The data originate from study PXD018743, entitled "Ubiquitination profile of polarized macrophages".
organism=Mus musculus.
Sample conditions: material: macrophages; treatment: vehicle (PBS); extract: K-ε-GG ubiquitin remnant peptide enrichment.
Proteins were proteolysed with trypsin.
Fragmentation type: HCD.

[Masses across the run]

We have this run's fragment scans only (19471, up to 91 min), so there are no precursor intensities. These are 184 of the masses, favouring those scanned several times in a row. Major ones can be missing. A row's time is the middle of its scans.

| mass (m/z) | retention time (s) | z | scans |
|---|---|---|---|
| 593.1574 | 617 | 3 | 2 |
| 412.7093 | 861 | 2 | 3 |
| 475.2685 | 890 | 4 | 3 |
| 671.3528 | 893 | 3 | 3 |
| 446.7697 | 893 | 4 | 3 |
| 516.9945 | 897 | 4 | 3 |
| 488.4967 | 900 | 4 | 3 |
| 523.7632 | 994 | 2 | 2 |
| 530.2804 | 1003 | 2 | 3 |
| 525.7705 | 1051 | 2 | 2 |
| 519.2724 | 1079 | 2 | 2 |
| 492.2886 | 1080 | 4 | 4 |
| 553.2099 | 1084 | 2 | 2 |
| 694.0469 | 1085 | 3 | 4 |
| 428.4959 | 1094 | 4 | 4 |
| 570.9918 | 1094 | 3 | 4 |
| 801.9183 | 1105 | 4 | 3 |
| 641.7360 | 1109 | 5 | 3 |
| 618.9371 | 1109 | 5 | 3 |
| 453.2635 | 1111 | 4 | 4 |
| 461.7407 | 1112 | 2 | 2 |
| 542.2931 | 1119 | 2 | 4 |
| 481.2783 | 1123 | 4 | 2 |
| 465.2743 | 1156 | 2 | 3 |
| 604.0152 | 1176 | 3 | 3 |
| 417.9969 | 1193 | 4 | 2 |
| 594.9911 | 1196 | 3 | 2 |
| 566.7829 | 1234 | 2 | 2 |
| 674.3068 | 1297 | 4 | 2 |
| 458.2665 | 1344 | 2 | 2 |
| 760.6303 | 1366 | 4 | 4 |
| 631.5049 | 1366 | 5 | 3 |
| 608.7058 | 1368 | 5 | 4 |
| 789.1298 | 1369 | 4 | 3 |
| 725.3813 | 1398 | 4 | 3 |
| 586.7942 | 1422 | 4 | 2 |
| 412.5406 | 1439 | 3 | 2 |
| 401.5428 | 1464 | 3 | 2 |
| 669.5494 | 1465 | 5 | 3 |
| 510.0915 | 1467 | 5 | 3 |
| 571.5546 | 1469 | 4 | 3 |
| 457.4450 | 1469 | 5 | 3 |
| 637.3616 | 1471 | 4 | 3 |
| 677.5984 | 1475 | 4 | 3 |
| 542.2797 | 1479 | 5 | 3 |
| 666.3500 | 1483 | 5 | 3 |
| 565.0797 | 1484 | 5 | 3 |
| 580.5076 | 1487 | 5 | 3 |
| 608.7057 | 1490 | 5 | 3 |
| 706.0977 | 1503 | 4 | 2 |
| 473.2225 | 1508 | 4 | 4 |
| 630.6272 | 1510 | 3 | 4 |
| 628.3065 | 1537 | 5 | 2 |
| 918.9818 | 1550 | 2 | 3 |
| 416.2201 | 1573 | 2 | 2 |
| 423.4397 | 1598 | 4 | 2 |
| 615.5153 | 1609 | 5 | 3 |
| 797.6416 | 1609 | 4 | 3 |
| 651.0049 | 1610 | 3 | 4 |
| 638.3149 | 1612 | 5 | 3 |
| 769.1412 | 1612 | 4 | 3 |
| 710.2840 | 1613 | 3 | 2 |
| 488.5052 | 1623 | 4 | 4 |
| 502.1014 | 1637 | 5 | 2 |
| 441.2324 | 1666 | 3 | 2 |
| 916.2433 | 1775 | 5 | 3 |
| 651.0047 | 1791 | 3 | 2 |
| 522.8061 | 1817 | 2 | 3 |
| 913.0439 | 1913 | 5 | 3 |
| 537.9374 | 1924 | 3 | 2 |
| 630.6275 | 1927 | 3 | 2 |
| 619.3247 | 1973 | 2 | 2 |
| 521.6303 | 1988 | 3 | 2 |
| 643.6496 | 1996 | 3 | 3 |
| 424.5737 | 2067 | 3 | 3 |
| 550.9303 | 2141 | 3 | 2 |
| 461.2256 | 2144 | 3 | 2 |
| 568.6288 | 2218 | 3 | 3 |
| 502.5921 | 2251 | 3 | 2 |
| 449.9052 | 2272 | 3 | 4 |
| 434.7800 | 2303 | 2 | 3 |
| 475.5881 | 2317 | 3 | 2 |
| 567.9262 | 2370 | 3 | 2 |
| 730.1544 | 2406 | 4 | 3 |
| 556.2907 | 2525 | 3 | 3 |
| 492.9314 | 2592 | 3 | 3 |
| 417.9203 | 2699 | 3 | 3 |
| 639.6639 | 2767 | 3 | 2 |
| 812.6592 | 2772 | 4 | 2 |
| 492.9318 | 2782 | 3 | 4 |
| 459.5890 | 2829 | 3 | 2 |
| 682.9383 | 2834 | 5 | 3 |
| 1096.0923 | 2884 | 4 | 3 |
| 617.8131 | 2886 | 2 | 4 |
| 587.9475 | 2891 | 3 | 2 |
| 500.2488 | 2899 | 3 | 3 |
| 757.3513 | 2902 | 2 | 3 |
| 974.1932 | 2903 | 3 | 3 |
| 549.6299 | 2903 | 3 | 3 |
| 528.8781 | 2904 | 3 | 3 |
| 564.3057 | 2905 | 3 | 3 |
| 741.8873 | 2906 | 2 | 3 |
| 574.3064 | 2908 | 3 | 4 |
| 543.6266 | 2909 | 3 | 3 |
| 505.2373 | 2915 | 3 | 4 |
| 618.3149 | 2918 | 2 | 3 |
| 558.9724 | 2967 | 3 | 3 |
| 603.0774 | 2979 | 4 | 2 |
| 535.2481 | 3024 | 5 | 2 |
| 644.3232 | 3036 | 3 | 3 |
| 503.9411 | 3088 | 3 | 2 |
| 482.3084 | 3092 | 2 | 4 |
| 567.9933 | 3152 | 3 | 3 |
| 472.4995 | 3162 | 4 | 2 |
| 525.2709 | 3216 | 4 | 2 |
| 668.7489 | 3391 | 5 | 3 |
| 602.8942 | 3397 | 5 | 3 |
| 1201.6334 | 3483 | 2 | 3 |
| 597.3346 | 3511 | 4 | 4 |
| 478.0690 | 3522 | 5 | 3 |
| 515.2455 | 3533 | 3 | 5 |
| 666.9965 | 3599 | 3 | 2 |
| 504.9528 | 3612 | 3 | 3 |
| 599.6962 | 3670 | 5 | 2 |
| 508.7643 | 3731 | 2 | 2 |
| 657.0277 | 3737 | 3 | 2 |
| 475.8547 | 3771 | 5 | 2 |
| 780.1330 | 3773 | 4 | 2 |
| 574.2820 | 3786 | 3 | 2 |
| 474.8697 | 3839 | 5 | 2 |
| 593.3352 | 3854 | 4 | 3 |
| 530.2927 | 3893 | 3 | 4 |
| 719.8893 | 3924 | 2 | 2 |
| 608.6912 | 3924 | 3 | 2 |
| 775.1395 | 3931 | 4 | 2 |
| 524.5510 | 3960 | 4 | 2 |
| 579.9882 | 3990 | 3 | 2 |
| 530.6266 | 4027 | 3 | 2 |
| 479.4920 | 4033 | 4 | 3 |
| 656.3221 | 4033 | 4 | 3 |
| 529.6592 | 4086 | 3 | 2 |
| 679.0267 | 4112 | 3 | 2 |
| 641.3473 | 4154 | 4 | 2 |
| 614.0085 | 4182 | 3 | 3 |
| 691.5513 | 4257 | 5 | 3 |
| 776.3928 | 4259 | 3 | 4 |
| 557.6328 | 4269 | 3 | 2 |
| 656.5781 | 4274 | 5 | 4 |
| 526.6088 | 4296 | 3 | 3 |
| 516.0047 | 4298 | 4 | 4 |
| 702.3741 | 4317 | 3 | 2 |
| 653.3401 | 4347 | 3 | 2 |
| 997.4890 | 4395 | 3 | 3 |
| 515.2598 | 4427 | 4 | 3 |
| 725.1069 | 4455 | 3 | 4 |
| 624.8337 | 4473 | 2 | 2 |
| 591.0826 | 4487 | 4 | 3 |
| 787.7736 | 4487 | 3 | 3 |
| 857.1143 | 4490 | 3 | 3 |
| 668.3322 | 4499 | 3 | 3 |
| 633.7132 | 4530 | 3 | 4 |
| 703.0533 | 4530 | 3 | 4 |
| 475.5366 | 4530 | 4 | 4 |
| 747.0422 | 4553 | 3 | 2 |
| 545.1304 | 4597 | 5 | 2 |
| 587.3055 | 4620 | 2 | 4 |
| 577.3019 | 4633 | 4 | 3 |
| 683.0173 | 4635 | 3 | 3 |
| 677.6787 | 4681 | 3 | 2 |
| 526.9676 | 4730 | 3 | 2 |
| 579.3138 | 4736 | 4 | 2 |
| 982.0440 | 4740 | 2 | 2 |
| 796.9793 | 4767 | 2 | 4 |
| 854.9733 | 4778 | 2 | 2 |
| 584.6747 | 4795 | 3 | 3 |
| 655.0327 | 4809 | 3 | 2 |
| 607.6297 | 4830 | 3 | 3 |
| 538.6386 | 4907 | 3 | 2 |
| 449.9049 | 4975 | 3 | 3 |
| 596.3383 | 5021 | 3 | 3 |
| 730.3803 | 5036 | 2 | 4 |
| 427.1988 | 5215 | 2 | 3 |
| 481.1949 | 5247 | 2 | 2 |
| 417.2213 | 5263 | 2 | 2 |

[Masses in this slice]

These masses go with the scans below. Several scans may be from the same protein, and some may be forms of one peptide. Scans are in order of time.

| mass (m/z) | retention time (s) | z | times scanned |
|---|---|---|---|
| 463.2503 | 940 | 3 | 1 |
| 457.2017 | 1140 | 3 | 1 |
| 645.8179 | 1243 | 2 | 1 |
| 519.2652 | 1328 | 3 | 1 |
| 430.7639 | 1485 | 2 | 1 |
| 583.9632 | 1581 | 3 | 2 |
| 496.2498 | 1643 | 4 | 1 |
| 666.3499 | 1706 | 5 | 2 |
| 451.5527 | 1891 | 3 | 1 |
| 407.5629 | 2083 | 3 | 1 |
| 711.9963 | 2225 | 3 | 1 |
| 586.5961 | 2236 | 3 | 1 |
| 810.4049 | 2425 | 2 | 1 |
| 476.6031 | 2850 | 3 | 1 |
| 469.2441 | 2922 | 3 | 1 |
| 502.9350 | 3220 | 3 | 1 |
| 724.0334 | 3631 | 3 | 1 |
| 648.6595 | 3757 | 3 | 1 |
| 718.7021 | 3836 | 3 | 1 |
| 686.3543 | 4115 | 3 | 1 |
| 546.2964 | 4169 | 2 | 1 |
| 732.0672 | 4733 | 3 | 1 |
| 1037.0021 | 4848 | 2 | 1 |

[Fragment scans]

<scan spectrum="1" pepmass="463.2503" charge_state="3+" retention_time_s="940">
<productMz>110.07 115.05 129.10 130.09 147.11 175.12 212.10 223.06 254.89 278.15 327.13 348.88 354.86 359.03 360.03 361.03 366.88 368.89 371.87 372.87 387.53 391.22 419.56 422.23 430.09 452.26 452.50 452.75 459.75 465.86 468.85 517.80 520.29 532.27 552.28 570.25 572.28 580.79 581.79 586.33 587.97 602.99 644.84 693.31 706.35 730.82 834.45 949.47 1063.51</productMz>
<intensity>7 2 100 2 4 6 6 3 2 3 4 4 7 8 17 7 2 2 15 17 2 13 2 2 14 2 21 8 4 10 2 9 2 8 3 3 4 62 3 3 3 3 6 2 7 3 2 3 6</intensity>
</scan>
Peptide: VKPNDKDAK(+114.04)MK
Probability correct: 99%
From: Serine/threonine-protein phosphatase 5 (Ppp5c, Q60676)
Marked peaks: y1-H2O at 129.10; y1-NH3 at 130.09; y1 at 147.11; y2 at 278.15; int(PND) at 327.13; y9³⁺ at 387.53; y3 at 520.29; y8²⁺ at 532.27; int(PNDKD) at 570.25; y9-NH3²⁺ at 572.28; y9²⁺ at 580.79; y10²⁺ at 644.84; y5 at 706.35; y6 at 834.45; y7 at 949.47; y8 at 1063.51

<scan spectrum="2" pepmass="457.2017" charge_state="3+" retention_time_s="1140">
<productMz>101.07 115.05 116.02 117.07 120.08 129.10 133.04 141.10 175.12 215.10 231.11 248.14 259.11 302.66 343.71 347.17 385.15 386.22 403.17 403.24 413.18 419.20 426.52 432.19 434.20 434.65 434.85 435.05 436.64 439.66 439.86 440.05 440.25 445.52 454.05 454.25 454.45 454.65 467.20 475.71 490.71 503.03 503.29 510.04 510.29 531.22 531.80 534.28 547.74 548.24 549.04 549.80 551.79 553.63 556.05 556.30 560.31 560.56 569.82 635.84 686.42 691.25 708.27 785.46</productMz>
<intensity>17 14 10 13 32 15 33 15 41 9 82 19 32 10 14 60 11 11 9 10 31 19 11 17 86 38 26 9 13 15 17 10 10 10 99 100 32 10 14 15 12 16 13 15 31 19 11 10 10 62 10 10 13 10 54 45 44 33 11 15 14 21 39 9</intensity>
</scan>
Peptide: QFGSK(+114.04)C(+57.02)NSGDR
Probability correct: 99%
From: SPRY domain containing 3 (Spryd3, E9Q9B3)
Marked peaks: a1 at 101.07; imm(F) at 120.08; imm(C(cam)) at 133.04; y1 at 175.12; a2 at 248.14; b2-NH3 at 259.11; y3 at 347.17; y4 at 434.20; y7-NH3²⁺ at 467.20; y7²⁺ at 475.71; y5-NH3 at 531.22; y9²⁺ at 547.74; y5 at 548.24; y6-NH3 at 691.25; y6 at 708.27

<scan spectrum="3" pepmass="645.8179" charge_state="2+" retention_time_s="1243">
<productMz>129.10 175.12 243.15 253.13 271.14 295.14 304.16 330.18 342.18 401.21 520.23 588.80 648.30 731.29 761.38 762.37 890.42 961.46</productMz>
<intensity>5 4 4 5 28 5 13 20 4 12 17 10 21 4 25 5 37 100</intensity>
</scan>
Peptide: SK(+114.04)AELQSEER
Probability correct: 99%
From: N-lysine methyltransferase KMT5A (Kmt5a, Q2YDW7)
Marked peaks: y1 at 175.12; y2 at 304.16; b2 at 330.18; b3 at 401.21; y4 at 520.23; y5 at 648.30; y6 at 761.38; y7 at 890.42; y8 at 961.46

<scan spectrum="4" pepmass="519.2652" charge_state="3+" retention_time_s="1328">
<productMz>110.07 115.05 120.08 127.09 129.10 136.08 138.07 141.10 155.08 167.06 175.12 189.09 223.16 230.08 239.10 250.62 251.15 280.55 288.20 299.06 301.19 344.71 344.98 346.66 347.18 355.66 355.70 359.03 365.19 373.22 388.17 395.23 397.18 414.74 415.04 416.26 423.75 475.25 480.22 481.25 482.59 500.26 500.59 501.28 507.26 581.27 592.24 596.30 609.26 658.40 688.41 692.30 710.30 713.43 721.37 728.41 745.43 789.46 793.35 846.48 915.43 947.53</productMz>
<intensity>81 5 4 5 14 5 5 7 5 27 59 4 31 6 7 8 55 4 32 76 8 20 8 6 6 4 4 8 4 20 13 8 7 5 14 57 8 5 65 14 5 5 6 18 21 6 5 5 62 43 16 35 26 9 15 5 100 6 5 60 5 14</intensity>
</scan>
Peptide: HLNDETTSK(+114.04)QIR
Probability correct: 99%
From: CYFIP-related Rac1 interactor B (Cyrib, Q921M7)
Marked peaks: imm(H) at 110.07; y1 at 175.12; int(TS) at 189.09; a2 at 223.16; int(ND) at 230.08; b2 at 251.15; y2 at 288.20; b6-H2O²⁺ at 346.66; b3-H2O at 347.18; b6²⁺ at 355.66; b3 at 365.19; y5²⁺ at 373.22; b7-H2O²⁺ at 397.18; y6-H2O²⁺ at 414.74; y3 at 416.26; y6²⁺ at 423.75; b4 at 480.22; a5 at 581.27; b5-NH3 at 592.24; y9²⁺ at 596.30; b5 at 609.26; y4 at 658.40; b6-H2O at 692.30; b6 at 710.30; y5-NH3 at 728.41; y5 at 745.43; b7-H2O at 793.35; y6 at 846.48; y7 at 947.53

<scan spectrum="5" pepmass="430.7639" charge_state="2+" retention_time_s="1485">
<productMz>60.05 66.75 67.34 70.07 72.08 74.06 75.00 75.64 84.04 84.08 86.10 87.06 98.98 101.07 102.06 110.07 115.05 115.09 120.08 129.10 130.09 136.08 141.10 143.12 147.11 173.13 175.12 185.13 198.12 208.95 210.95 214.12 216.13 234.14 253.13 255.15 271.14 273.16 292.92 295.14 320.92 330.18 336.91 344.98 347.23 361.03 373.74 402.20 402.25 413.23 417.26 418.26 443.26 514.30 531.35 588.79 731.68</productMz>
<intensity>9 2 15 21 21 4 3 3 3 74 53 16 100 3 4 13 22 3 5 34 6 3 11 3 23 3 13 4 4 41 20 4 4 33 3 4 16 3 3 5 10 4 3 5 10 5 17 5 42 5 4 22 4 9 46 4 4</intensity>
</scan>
Peptide: SK(+114.04)LALSK
Probability correct: 99%
From: Vacuolar protein sorting-associated protein 16 homolog (Vps16, Q920Q4)
Marked peaks: a1 at 60.05; imm(K-NH3) at 84.08; imm(L/I) at 86.10; y1-H2O at 129.10; y1-NH3 at 130.09; y1 at 147.11; y2-H2O at 216.13; y2 at 234.14; b2 at 330.18; y3 at 347.23; y4 at 418.26; b3 at 443.26; b4 at 514.30; y5 at 531.35

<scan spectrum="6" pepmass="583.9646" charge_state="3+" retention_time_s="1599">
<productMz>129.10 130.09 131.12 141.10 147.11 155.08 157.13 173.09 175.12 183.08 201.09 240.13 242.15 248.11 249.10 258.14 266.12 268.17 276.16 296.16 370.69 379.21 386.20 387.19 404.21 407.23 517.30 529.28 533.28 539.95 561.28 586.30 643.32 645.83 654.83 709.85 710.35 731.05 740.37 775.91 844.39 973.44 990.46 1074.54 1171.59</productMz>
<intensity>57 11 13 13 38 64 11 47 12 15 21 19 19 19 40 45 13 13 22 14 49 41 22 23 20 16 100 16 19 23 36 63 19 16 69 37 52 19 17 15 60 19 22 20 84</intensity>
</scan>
Peptide: EAIQHPADEK(+114.04)LQEK
Probability correct: 99%
From: CYFIP-related Rac1 interactor B (Cyrib, Q921M7)
Marked peaks: y1-H2O at 129.10; y1-NH3 at 130.09; y1 at 147.11; a2 at 173.09; b2-H2O at 183.08; b2 at 201.09; int(IQ) at 242.15; y2-H2O at 258.14; int(QH) at 266.12; y2 at 276.16; b3-H2O at 296.16; int(IQH) at 379.21; y3-H2O at 386.20; y3-NH3 at 387.19; y3 at 404.21; y4 at 517.30; b5-H2O at 561.28; y9²⁺ at 586.30; y10-H2O²⁺ at 645.83; y10²⁺ at 654.83; y11-H2O²⁺ at 709.85; y11-NH3²⁺ at 710.35; b8-H2O at 844.39; b9-H2O at 973.44; y8 at 1074.54; y9 at 1171.59

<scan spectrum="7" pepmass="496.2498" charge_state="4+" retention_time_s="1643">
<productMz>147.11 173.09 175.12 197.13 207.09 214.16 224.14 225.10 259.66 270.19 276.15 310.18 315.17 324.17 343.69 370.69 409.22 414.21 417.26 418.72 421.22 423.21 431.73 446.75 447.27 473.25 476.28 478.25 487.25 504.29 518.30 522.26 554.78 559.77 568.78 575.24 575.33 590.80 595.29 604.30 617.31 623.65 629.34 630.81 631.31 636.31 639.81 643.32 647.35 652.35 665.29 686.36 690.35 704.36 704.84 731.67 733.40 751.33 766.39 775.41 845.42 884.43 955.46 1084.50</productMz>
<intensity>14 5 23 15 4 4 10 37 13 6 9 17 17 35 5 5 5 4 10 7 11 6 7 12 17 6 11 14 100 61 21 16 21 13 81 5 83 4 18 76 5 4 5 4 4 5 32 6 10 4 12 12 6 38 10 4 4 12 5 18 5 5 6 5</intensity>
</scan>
Peptide: HSVPLSSHQYAAEASK(+114.04)R
Probability correct: 99%
From: Retroelement silencing factor 1 (Resf1, Q5DTW7)
Marked peaks: y1 at 175.12; int(VP) at 197.13; b2-H2O at 207.09; b2 at 225.10; b3 at 324.17; y5-H2O²⁺ at 343.69; b8-H2O²⁺ at 414.21; y2 at 417.26; b4 at 421.22; b8²⁺ at 423.21; b9²⁺ at 487.25; y3 at 504.29; b10-H2O²⁺ at 559.77; b10²⁺ at 568.78; y4 at 575.33; b11-H2O²⁺ at 595.29; b11²⁺ at 604.30; b12-H2O²⁺ at 630.81; b12-H2O²⁺ M+1 at 631.31; b12²⁺ at 639.81; y5-H2O at 686.36; b7-H2O at 690.35; y5 at 704.36; y6 at 775.41; b8 at 845.42

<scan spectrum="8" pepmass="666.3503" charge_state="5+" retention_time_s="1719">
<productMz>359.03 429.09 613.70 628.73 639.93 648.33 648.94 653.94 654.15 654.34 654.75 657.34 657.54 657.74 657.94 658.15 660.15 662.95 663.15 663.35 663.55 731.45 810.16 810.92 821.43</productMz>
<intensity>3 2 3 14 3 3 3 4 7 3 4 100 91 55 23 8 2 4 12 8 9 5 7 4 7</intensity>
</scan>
Peptide: no peptide assigned

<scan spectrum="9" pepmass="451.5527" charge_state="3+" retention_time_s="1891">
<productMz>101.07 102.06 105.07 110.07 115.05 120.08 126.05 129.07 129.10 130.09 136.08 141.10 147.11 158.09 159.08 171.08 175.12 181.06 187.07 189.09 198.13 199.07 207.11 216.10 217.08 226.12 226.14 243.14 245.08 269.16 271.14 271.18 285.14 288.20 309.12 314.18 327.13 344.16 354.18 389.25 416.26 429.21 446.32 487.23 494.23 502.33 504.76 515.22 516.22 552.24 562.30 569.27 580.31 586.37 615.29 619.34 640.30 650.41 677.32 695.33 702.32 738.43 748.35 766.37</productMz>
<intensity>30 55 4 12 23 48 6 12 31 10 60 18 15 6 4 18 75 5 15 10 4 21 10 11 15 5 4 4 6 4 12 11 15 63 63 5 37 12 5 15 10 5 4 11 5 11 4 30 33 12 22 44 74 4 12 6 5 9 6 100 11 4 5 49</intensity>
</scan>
Peptide: ESQK(+114.04)ADEYLR
Probability correct: 99%
From: Vacuolar protein sorting-associated protein 16 homolog (Vps16, Q920Q4)
Marked peaks: imm(Q) at 101.07; a1 at 102.06; imm(Y) at 136.08; y1-NH3 at 158.09; int(AD-CO) at 159.08; y1 at 175.12; int(AD) at 187.07; a2 at 189.09; b2-H2O at 199.07; int(SQ) at 216.10; b2 at 217.08; y3²⁺ at 226.14; int(DE) at 245.08; y2-NH3 at 271.18; b4-H2O²⁺ at 285.14; y2 at 288.20; int(K(+114.04)A) at 314.18; b3-H2O at 327.13; int(K(+114.04)AD) at 429.21; y7²⁺ at 504.76; y4-H2O at 562.30; b4-H2O at 569.27; y4 at 580.31; b5-H2O at 640.30; y5-H2O at 677.32; y5 at 695.33; y6 at 766.37

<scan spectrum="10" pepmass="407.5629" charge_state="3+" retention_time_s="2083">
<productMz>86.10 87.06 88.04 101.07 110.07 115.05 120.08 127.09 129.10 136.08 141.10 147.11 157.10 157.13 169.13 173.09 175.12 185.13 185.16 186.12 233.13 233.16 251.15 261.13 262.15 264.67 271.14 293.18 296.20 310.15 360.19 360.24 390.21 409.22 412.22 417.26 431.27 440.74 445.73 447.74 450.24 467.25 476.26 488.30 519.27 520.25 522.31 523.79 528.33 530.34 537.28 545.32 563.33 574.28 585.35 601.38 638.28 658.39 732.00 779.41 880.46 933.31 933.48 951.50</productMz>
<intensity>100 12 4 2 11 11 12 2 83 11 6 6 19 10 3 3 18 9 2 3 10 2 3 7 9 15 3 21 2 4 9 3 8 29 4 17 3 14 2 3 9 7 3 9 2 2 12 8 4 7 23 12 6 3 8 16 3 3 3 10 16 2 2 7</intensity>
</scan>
Peptide: GVIATK(+114.04)QFSR
Probability correct: 99%
From: N-lysine methyltransferase KMT5A (Kmt5a, Q2YDW7)
Marked peaks: imm(L/I) at 86.10; imm(Q) at 101.07; imm(F) at 120.08; a2 at 129.10; b2 at 157.10; int(IA-CO) at 157.13; int(AT) at 173.09; y1 at 175.12; int(IA) at 185.13; y2 at 262.15; y5²⁺ at 390.21; y3 at 409.22; y6²⁺ at 440.74; y7-H2O²⁺ at 467.25; y4-H2O at 519.27; y4-NH3 at 520.25; y4 at 537.28; y5 at 779.41; y6 at 880.46; y7-H2O at 933.48; y7 at 951.50

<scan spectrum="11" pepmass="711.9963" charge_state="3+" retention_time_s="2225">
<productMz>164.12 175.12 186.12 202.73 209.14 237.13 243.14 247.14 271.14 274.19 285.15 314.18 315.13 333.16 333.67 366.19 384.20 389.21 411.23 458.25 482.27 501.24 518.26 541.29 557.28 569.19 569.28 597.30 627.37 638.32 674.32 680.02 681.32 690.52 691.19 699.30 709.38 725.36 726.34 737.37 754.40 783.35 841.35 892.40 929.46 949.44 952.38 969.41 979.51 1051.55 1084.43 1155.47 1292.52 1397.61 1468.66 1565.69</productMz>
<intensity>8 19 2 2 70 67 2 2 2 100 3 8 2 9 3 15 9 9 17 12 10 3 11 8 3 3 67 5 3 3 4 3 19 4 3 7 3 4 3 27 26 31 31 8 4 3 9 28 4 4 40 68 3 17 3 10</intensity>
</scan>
Peptide: HVFGQPAK(+114.04)ADQC(+57.02)YEDVR
Probability correct: 99%
From: Coronin-1A (Coro1a, O89053)
Marked peaks: y1 at 175.12; a2 at 209.14; b2 at 237.13; int(VF) at 247.14; y2 at 274.19; b5²⁺ at 285.15; int(AK(+114.04)) at 314.18; int(ADQ) at 315.13; int(FGQ) at 333.16; b6²⁺ at 333.67; b3-H2O at 366.19; b3 at 384.20; y3 at 389.21; int(PAK(+114.04)) at 411.23; int(PAK(+114.04)A) at 482.27; y4 at 518.26; a5 at 541.29; b5 at 569.28; int(PAK(+114.04)AD) at 597.30; b11-H2O²⁺ at 638.32; y5 at 681.32; y10²⁺ at 699.30; a7 at 709.38; int(PAK(+114.04)ADQ) at 725.36; b7 at 737.37; y12²⁺ at 783.35; y6 at 841.35; y15²⁺ at 949.44; y7-NH3 at 952.38; y7 at 969.41; b8 at 979.51; y8 at 1084.43; y9 at 1155.47; y10 at 1397.61; y11 at 1468.66; y12 at 1565.69

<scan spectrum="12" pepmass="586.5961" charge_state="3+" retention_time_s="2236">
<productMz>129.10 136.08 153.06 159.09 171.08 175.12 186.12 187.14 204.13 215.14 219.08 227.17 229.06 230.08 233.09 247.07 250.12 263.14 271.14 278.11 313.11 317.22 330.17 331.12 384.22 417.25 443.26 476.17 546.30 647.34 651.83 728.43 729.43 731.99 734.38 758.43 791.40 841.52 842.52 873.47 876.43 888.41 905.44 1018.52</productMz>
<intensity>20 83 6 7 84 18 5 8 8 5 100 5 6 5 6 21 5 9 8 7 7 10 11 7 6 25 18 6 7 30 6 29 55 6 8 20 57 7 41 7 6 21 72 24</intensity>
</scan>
Peptide: DMYNDTLNGSTEK(+114.04)R
Probability correct: 99%
From: KH domain-containing RNA-binding protein QKI (Qki, Q9QYS9)
Marked peaks: imm(Y) at 136.08; y1 at 175.12; int(TL-CO) at 187.14; int(TL) at 215.14; a2 at 219.08; b2-H2O at 229.06; int(ND) at 230.08; b2 at 247.07; int(YN-CO) at 250.12; int(YN) at 278.11; y2 at 417.25; y3 at 546.30; y4 at 647.34; y5 at 734.38; y6 at 791.40; y7-NH3 at 888.41; y7 at 905.44; y8 at 1018.52

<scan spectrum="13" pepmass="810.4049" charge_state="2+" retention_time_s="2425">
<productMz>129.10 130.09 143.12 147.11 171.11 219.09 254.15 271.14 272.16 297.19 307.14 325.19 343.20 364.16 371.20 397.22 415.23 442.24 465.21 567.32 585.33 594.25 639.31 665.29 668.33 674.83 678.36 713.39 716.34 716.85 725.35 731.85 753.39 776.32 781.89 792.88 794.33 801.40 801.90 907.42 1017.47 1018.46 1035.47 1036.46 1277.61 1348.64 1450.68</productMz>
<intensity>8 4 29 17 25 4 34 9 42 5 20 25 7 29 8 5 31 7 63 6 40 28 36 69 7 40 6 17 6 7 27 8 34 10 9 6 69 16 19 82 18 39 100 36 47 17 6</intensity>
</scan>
Peptide: GLTAK(+114.04)QLEAETGC(+57.02)K
Probability correct: 99%
From: KH domain-containing RNA-binding protein QKI (Qki, Q9QYS9)
Marked peaks: y1-H2O at 129.10; y1-NH3 at 130.09; a2 at 143.12; y1 at 147.11; b2 at 171.11; b3-H2O at 254.15; b3 at 272.16; y2 at 307.14; b4-H2O at 325.19; b4 at 343.20; y3 at 364.16; int(K(+114.04)Q) at 371.20; int(TAK(+114.04)-H2O) at 397.22; int(TAK(+114.04)) at 415.23; int(AK(+114.04)Q) at 442.24; y4 at 465.21; b5-H2O at 567.32; b5 at 585.33; y5 at 594.25; y10²⁺ at 639.31; y6 at 665.29; y11²⁺ at 674.83; b6 at 713.39; y12-H2O²⁺ at 716.34; y12-H2O²⁺ M+1 at 716.85; y12²⁺ at 725.35; y7-H2O at 776.32; y13²⁺ at 781.89; y7 at 794.33; p-H2O²⁺ at 801.40; p-NH3²⁺ at 801.90; y8 at 907.42; y9-H2O at 1017.47; y9 at 1035.47; y10 at 1277.61; y11 at 1348.64

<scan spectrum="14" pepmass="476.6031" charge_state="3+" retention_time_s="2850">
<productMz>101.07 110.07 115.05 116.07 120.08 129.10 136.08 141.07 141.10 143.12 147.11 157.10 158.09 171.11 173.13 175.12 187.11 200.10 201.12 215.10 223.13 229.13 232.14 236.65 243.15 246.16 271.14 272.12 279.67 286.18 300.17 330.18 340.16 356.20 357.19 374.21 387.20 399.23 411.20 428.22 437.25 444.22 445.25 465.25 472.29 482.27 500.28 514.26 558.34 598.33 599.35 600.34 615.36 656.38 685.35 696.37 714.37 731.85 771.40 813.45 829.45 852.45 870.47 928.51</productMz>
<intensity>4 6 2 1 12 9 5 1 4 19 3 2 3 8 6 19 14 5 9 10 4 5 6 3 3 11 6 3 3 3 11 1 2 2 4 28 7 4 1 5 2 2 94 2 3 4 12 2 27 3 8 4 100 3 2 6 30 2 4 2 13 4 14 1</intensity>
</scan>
Peptide: GK(+114.04)SIVDVGLAQAR
Probability correct: 99%
From: SPRY domain containing 3 (Spryd3, E9Q9B3)
Marked peaks: imm(Q) at 101.07; int(VG-CO) at 129.10; int(GL-CO) at 143.12; int(VG) at 157.10; y1-NH3 at 158.09; int(GL) at 171.11; int(SI-CO) at 173.13; y1 at 175.12; int(VD-CO) at 187.11; int(AQ) at 200.10; int(SI) at 201.12; int(VD) at 215.10; y4²⁺ at 223.13; y2-NH3 at 229.13; y2 at 246.16; int(AQA) at 271.14; int(DVG) at 272.12; y5²⁺ at 279.67; b2 at 300.17; int(K(+114.04)S) at 330.18; y3-H2O at 356.20; y3-NH3 at 357.19; y3 at 374.21; b3 at 387.20; y4-NH3 at 428.22; y4 at 445.25; a4 at 472.29; b4-H2O at 482.27; b4 at 500.28; y5 at 558.34; y6-NH3 at 598.33; b5 at 599.35; y6 at 615.36; b6-H2O at 696.37; b6 at 714.37; b7 at 813.45; y8 at 829.45; b8-H2O at 852.45; b8 at 870.47; y9 at 928.51

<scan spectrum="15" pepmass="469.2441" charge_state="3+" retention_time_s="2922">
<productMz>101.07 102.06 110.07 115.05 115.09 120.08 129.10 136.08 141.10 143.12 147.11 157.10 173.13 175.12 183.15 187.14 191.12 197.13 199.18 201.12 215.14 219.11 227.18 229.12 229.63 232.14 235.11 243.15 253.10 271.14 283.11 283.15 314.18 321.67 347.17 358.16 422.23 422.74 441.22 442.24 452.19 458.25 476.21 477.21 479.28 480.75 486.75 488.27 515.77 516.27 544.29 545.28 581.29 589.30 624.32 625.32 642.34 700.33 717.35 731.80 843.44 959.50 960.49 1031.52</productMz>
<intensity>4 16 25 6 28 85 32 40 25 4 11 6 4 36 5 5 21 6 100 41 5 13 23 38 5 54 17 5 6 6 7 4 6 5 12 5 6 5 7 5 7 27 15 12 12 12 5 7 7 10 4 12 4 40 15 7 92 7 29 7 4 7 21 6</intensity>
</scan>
Peptide: not identified

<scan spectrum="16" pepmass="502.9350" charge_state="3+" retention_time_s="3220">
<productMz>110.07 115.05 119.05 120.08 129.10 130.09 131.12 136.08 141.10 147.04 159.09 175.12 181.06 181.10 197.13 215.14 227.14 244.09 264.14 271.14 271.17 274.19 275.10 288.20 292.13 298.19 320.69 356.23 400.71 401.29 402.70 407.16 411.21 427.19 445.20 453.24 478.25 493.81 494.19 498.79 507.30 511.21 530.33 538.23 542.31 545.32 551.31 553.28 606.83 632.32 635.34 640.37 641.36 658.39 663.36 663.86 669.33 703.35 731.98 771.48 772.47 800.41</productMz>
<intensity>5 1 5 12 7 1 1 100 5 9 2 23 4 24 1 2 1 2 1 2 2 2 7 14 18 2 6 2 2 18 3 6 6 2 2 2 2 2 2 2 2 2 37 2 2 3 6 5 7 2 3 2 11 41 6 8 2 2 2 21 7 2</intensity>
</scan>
Peptide: YQDSK(+114.04)LQEILR
Probability correct: 99%
From: DNA dC->dU-editing enzyme APOBEC-3 (Apobec3, Q99J72)
Marked peaks: imm(Y) at 136.08; y1 at 175.12; int(QD) at 244.09; a2 at 264.14; y2-NH3 at 271.17; b2-NH3 at 275.10; y2 at 288.20; b2 at 292.13; y5-H2O²⁺ at 320.69; int(K(+114.04)L) at 356.23; y3 at 401.29; b3 at 407.16; int(DSK(+114.04)-H2O) at 427.19; int(DSK(+114.04)) at 445.20; b4 at 494.19; y7-NH3²⁺ at 498.79; y7²⁺ at 507.30; y4 at 530.33; y8-NH3²⁺ at 542.31; y5-H2O at 640.37; y5-NH3 at 641.36; y5 at 658.39; y10-H2O²⁺ at 663.36; y10-NH3²⁺ at 663.86; y6 at 771.48

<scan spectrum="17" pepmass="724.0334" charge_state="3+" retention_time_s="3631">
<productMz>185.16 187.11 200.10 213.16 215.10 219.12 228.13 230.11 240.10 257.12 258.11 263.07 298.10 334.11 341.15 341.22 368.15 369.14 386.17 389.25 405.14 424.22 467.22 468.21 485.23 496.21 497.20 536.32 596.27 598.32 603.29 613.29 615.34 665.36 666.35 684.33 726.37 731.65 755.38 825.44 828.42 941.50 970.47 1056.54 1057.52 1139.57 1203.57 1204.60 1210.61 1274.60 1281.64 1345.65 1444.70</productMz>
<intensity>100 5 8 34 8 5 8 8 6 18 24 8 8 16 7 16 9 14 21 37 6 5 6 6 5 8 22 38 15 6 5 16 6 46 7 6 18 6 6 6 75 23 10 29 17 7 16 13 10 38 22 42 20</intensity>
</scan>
Peptide: LVQEGAQVAAM(+15.99)DLYEFK(+114.04)K
Probability correct: 99%
From: DNA dC->dU-editing enzyme APOBEC-3 (Apobec3, Q99J72)
Marked peaks: a2 at 185.16; int(AQ) at 200.10; b2 at 213.16; int(VQ) at 228.13; int(QE-CO) at 230.11; int(QE-H2O) at 240.10; int(GAQ) at 257.12; int(QE) at 258.11; int(M(+15.99)D) at 263.07; int(AM(+15.99)D) at 334.11; b3 at 341.22; int(QEGA) at 386.17; y2 at 389.25; int(AAM(+15.99)D) at 405.14; y3 at 536.32; b6 at 598.32; y4 at 665.36; b7 at 726.37; b8 at 825.44; y5 at 828.42; y6 at 941.50; y16-H2O²⁺ at 970.47; y7 at 1056.54; y8-CH4SO at 1139.57; y8 at 1203.57; y9-CH4SO at 1210.61; y9 at 1274.60; y10-CH4SO at 1281.64; y10 at 1345.65; y11 at 1444.70

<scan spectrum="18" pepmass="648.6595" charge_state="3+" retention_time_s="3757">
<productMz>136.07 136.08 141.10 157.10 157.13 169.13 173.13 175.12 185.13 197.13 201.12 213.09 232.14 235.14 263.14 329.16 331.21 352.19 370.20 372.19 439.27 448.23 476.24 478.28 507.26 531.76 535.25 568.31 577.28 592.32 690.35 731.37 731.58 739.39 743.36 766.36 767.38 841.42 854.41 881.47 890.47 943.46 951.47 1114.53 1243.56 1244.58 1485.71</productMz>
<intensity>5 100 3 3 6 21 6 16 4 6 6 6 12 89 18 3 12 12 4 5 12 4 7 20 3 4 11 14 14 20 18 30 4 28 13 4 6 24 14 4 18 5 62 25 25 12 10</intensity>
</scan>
Peptide: YVPVK(+114.04)EYPDFNFVGR
Probability correct: 99%
From: KH domain-containing RNA-binding protein QKI (Qki, Q9QYS9)
Marked peaks: imm(Y) at 136.08; int(VG) at 157.10; int(VP-CO) at 169.13; y1 at 175.12; int(VP) at 197.13; int(PD) at 213.09; y2 at 232.14; a2 at 235.14; b2 at 263.14; y3 at 331.21; y6²⁺ at 370.20; int(K(+114.04)E) at 372.19; int(PVK(+114.04)) at 439.27; y8²⁺ at 476.24; y4 at 478.28; int(K(+114.04)EY) at 535.25; int(PVK(+114.04)E) at 568.31; y5 at 592.32; int(PVK(+114.04)EY) at 731.37; y6 at 739.39; y11²⁺ at 743.36; y13²⁺ at 841.42; y7 at 854.41; y8 at 951.47; y9 at 1114.53; y10 at 1243.56; y11 at 1485.71

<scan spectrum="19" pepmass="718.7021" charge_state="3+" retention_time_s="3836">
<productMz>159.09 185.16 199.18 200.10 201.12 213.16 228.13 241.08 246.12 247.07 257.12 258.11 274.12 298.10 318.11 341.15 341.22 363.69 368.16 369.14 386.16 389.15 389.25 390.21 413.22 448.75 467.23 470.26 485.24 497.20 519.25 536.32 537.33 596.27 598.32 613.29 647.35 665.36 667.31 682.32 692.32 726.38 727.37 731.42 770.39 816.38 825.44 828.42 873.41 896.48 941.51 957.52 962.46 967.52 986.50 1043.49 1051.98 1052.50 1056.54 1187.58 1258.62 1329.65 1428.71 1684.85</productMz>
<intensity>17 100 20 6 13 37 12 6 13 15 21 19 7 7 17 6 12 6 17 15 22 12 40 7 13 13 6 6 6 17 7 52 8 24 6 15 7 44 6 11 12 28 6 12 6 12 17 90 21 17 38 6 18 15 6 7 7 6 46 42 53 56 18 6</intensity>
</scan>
Relative to scan 17, the neutral mass is about 15.99 Da lighter. The peaks in common include that scan's b7, b8, y2, y3, y4, y5, y6 and y7. Shifted by that mass: that scan's y8 to 1187.58, y9 to 1258.62, y10 to 1329.65, y11 to 1428.71.
Peptide: LVQEGAQVAAMDLYEFK(+114.04)K
Probability correct: 99%
From: DNA dC->dU-editing enzyme APOBEC-3 (Apobec3, Q99J72)
Marked peaks: a2 at 185.16; int(AQ) at 200.10; b2 at 213.16; int(VQ) at 228.13; int(MD) at 247.07; int(GAQ) at 257.12; int(QE) at 258.11; int(AMD) at 318.11; b3 at 341.22; int(QEGA) at 386.16; int(AAMD) at 389.15; y2 at 389.25; int(FK(+114.04)) at 390.21; b4 at 470.26; int(EFK(+114.04)) at 519.25; y3 at 536.32; b6 at 598.32; y4-H2O at 647.35; y4 at 665.36; int(YEFK(+114.04)) at 682.32; b7 at 726.38; y12-NH3²⁺ at 770.39; b8 at 825.44; y5 at 828.42; b9 at 896.48; y6 at 941.51; y16-H2O²⁺ at 962.46; b10 at 967.52; y7 at 1056.54; y8 at 1187.58; y9 at 1258.62; y10 at 1329.65; y11 at 1428.71; y14 at 1684.85

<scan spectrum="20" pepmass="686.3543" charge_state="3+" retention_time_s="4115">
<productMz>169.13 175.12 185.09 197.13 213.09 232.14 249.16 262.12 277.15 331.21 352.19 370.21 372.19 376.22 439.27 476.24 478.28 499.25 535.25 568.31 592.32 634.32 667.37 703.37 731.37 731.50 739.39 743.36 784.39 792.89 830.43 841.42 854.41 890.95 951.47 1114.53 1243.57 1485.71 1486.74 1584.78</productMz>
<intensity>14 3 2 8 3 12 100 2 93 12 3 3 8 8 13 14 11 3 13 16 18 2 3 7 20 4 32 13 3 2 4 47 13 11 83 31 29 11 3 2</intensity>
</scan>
Relative to scan 18, the neutral mass is about 113.08 Da heavier. Shared peaks include that scan's y7, y8, y8²⁺, y9, y10, y11, y11²⁺ and y13²⁺. Moved by the same mass: that scan's b2 to 376.22 (b3 here).
Peptide: LYVPVK(+114.04)EYPDFNFVGR
Probability correct: 99%
From: KH domain-containing RNA-binding protein QKI (Qki, Q9QYS9)
Marked peaks: int(VP-CO) at 169.13; y1 at 175.12; int(PD-CO) at 185.09; int(VP) at 197.13; int(PD) at 213.09; y2 at 232.14; a2 at 249.16; int(FN) at 262.12; b2 at 277.15; y3 at 331.21; int(K(+114.04)E) at 372.19; b3 at 376.22; int(PVK(+114.04)) at 439.27; y8²⁺ at 476.24; y4 at 478.28; int(K(+114.04)EY) at 535.25; int(PVK(+114.04)E) at 568.31; y5 at 592.32; int(VK(+114.04)EY) at 634.32; int(PVK(+114.04)EY) at 731.37; y6 at 739.39; y11²⁺ at 743.36; y12²⁺ at 792.89; y13²⁺ at 841.42; y7 at 854.41; y14²⁺ at 890.95; y8 at 951.47; y9 at 1114.53; y10 at 1243.57; y11 at 1485.71; y12 at 1584.78

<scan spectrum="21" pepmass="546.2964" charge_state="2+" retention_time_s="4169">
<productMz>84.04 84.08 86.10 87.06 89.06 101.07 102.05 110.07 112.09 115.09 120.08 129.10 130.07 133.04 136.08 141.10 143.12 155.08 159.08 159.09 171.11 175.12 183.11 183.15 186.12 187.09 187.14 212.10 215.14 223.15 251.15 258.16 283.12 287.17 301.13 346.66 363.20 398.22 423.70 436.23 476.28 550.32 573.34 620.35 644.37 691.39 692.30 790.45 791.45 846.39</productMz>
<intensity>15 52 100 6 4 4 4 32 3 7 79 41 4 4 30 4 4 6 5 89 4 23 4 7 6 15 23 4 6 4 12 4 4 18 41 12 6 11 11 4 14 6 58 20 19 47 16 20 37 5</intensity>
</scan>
Peptide: none found

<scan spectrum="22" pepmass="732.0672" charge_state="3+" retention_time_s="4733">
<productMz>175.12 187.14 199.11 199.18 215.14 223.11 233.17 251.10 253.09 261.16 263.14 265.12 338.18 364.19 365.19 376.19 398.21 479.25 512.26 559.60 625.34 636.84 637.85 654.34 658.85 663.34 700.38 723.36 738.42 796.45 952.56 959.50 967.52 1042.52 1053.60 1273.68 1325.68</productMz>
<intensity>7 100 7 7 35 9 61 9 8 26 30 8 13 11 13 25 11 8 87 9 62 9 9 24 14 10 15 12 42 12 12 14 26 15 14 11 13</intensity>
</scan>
Peptide: FLDLSLHDTVTTLILGGHNK
Probability correct: 99%
From: Vacuolar protein sorting-associated protein 16 homolog (Vps16, Q920Q4)
Marked peaks: int(TL-CO) at 187.14; int(TL) at 215.14; a2 at 233.17; int(HD) at 253.09; b2 at 261.16; int(SLH) at 338.18; int(LGGH) at 365.19; b3 at 376.19; y3 at 398.21; y5 at 512.26; y6 at 625.34; b12-H2O²⁺ at 663.34; y7 at 738.42; y9 at 952.56; b18²⁺ at 967.52; b9 at 1042.52; y10 at 1053.60; b12-H2O at 1325.68

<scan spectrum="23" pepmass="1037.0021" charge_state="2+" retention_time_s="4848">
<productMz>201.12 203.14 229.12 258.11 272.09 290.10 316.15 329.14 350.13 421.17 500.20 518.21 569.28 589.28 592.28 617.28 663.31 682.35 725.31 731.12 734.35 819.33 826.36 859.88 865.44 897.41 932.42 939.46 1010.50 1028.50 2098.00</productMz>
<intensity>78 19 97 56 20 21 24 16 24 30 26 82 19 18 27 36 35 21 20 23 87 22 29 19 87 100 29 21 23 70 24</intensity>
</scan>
Peptide: VESSDVSDLLYK(+114.04)YGEAAL
Probability correct: 99%
From: Proteasome subunit beta type-8 (Psmb8, P28063)
Marked peaks: a2 at 201.12; y2 at 203.14; b2 at 229.12; int(GEA) at 258.11; int(SSD-H2O) at 272.09; int(SSD) at 290.10; b3 at 316.15; int(GEAA) at 329.14; int(YGE) at 350.13; int(YGEA) at 421.17; b5-H2O at 500.20; b5 at 518.21; b6 at 617.28; int(LYK(+114.04)Y) at 682.35; b8 at 819.33; y7 at 865.44; b9 at 932.42; y8-H2O at 1010.50; y8 at 1028.50

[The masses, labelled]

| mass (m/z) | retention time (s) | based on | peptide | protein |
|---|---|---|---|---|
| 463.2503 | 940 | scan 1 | VKPNDKDAK(+114.04)MK | Ppp5c |
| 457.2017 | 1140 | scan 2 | QFGSK(+114.04)C(+57.02)NSGDR | Spryd3 |
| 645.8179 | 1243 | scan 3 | SK(+114.04)AELQSEER | Kmt5a |
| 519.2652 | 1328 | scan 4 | HLNDETTSK(+114.04)QIR | Cyrib |
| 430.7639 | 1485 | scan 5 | SK(+114.04)LALSK | Vps16 |
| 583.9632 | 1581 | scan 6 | EAIQHPADEK(+114.04)LQEK | Cyrib |
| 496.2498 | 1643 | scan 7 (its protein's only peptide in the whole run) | HSVPLSSHQYAAEASK(+114.04)R | Resf1 (rests on one peptide) |
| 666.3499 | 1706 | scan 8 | unknown | - |
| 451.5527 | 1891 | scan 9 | ESQK(+114.04)ADEYLR | Vps16 |
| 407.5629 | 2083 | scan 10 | GVIATK(+114.04)QFSR | Kmt5a |
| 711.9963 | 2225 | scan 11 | HVFGQPAK(+114.04)ADQC(+57.02)YEDVR | Coro1a |
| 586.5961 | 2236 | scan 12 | DMYNDTLNGSTEK(+114.04)R | Qki |
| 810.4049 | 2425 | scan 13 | GLTAK(+114.04)QLEAETGC(+57.02)K | Qki |
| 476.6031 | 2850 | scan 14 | GK(+114.04)SIVDVGLAQAR | Spryd3 |
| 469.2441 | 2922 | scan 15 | unknown | - |
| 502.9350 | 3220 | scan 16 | YQDSK(+114.04)LQEILR | Apobec3 |
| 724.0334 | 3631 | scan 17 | LVQEGAQVAAM(+15.99)DLYEFK(+114.04)K | Apobec3 |
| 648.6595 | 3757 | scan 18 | YVPVK(+114.04)EYPDFNFVGR | Qki |
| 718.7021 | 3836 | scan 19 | LVQEGAQVAAMDLYEFK(+114.04)K | Apobec3 |
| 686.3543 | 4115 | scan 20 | LYVPVK(+114.04)EYPDFNFVGR | Qki |
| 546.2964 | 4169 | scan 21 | unknown | - |
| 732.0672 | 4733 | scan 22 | FLDLSLHDTVTTLILGGHNK | Vps16 |
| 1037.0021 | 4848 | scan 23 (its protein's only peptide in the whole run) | VESSDVSDLLYK(+114.04)YGEAAL | Psmb8 (rests on one peptide) |

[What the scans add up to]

- Scans 2 and 14: 2 peptides of SPRY domain containing 3 (Spryd3, E9Q9B3). These scans cover residues 134-144 and 239-251 of its 442 residues.
- Scans 3 and 10: 2 peptides of N-lysine methyltransferase KMT5A (Kmt5a, Q2YDW7). These scans cover residues 192-201 and 226-235 of its 349 residues.
- Scans 4 and 6: 2 peptides of CYFIP-related Rac1 interactor B (Cyrib, Q921M7). These scans cover residues 65-78 and 309-320 of its 324 residues.
- Scans 5, 9 and 22: 3 peptides of Vacuolar protein sorting-associated protein 16 homolog (Vps16, Q920Q4). These scans cover residues 359-368, 558-564 and 691-710 of its 839 residues.
- Scans 12, 13, 18 and 20: 4 peptides of KH domain-containing RNA-binding protein QKI (Qki, Q9QYS9). These scans cover residues 55-68, 86-101 and 107-120 of its 341 residues.
- Scans 16, 17 and 19: 2 peptides of DNA dC->dU-editing enzyme APOBEC-3 (Apobec3, Q99J72). These scans cover residues 157-174 and 199-209 of its 440 residues.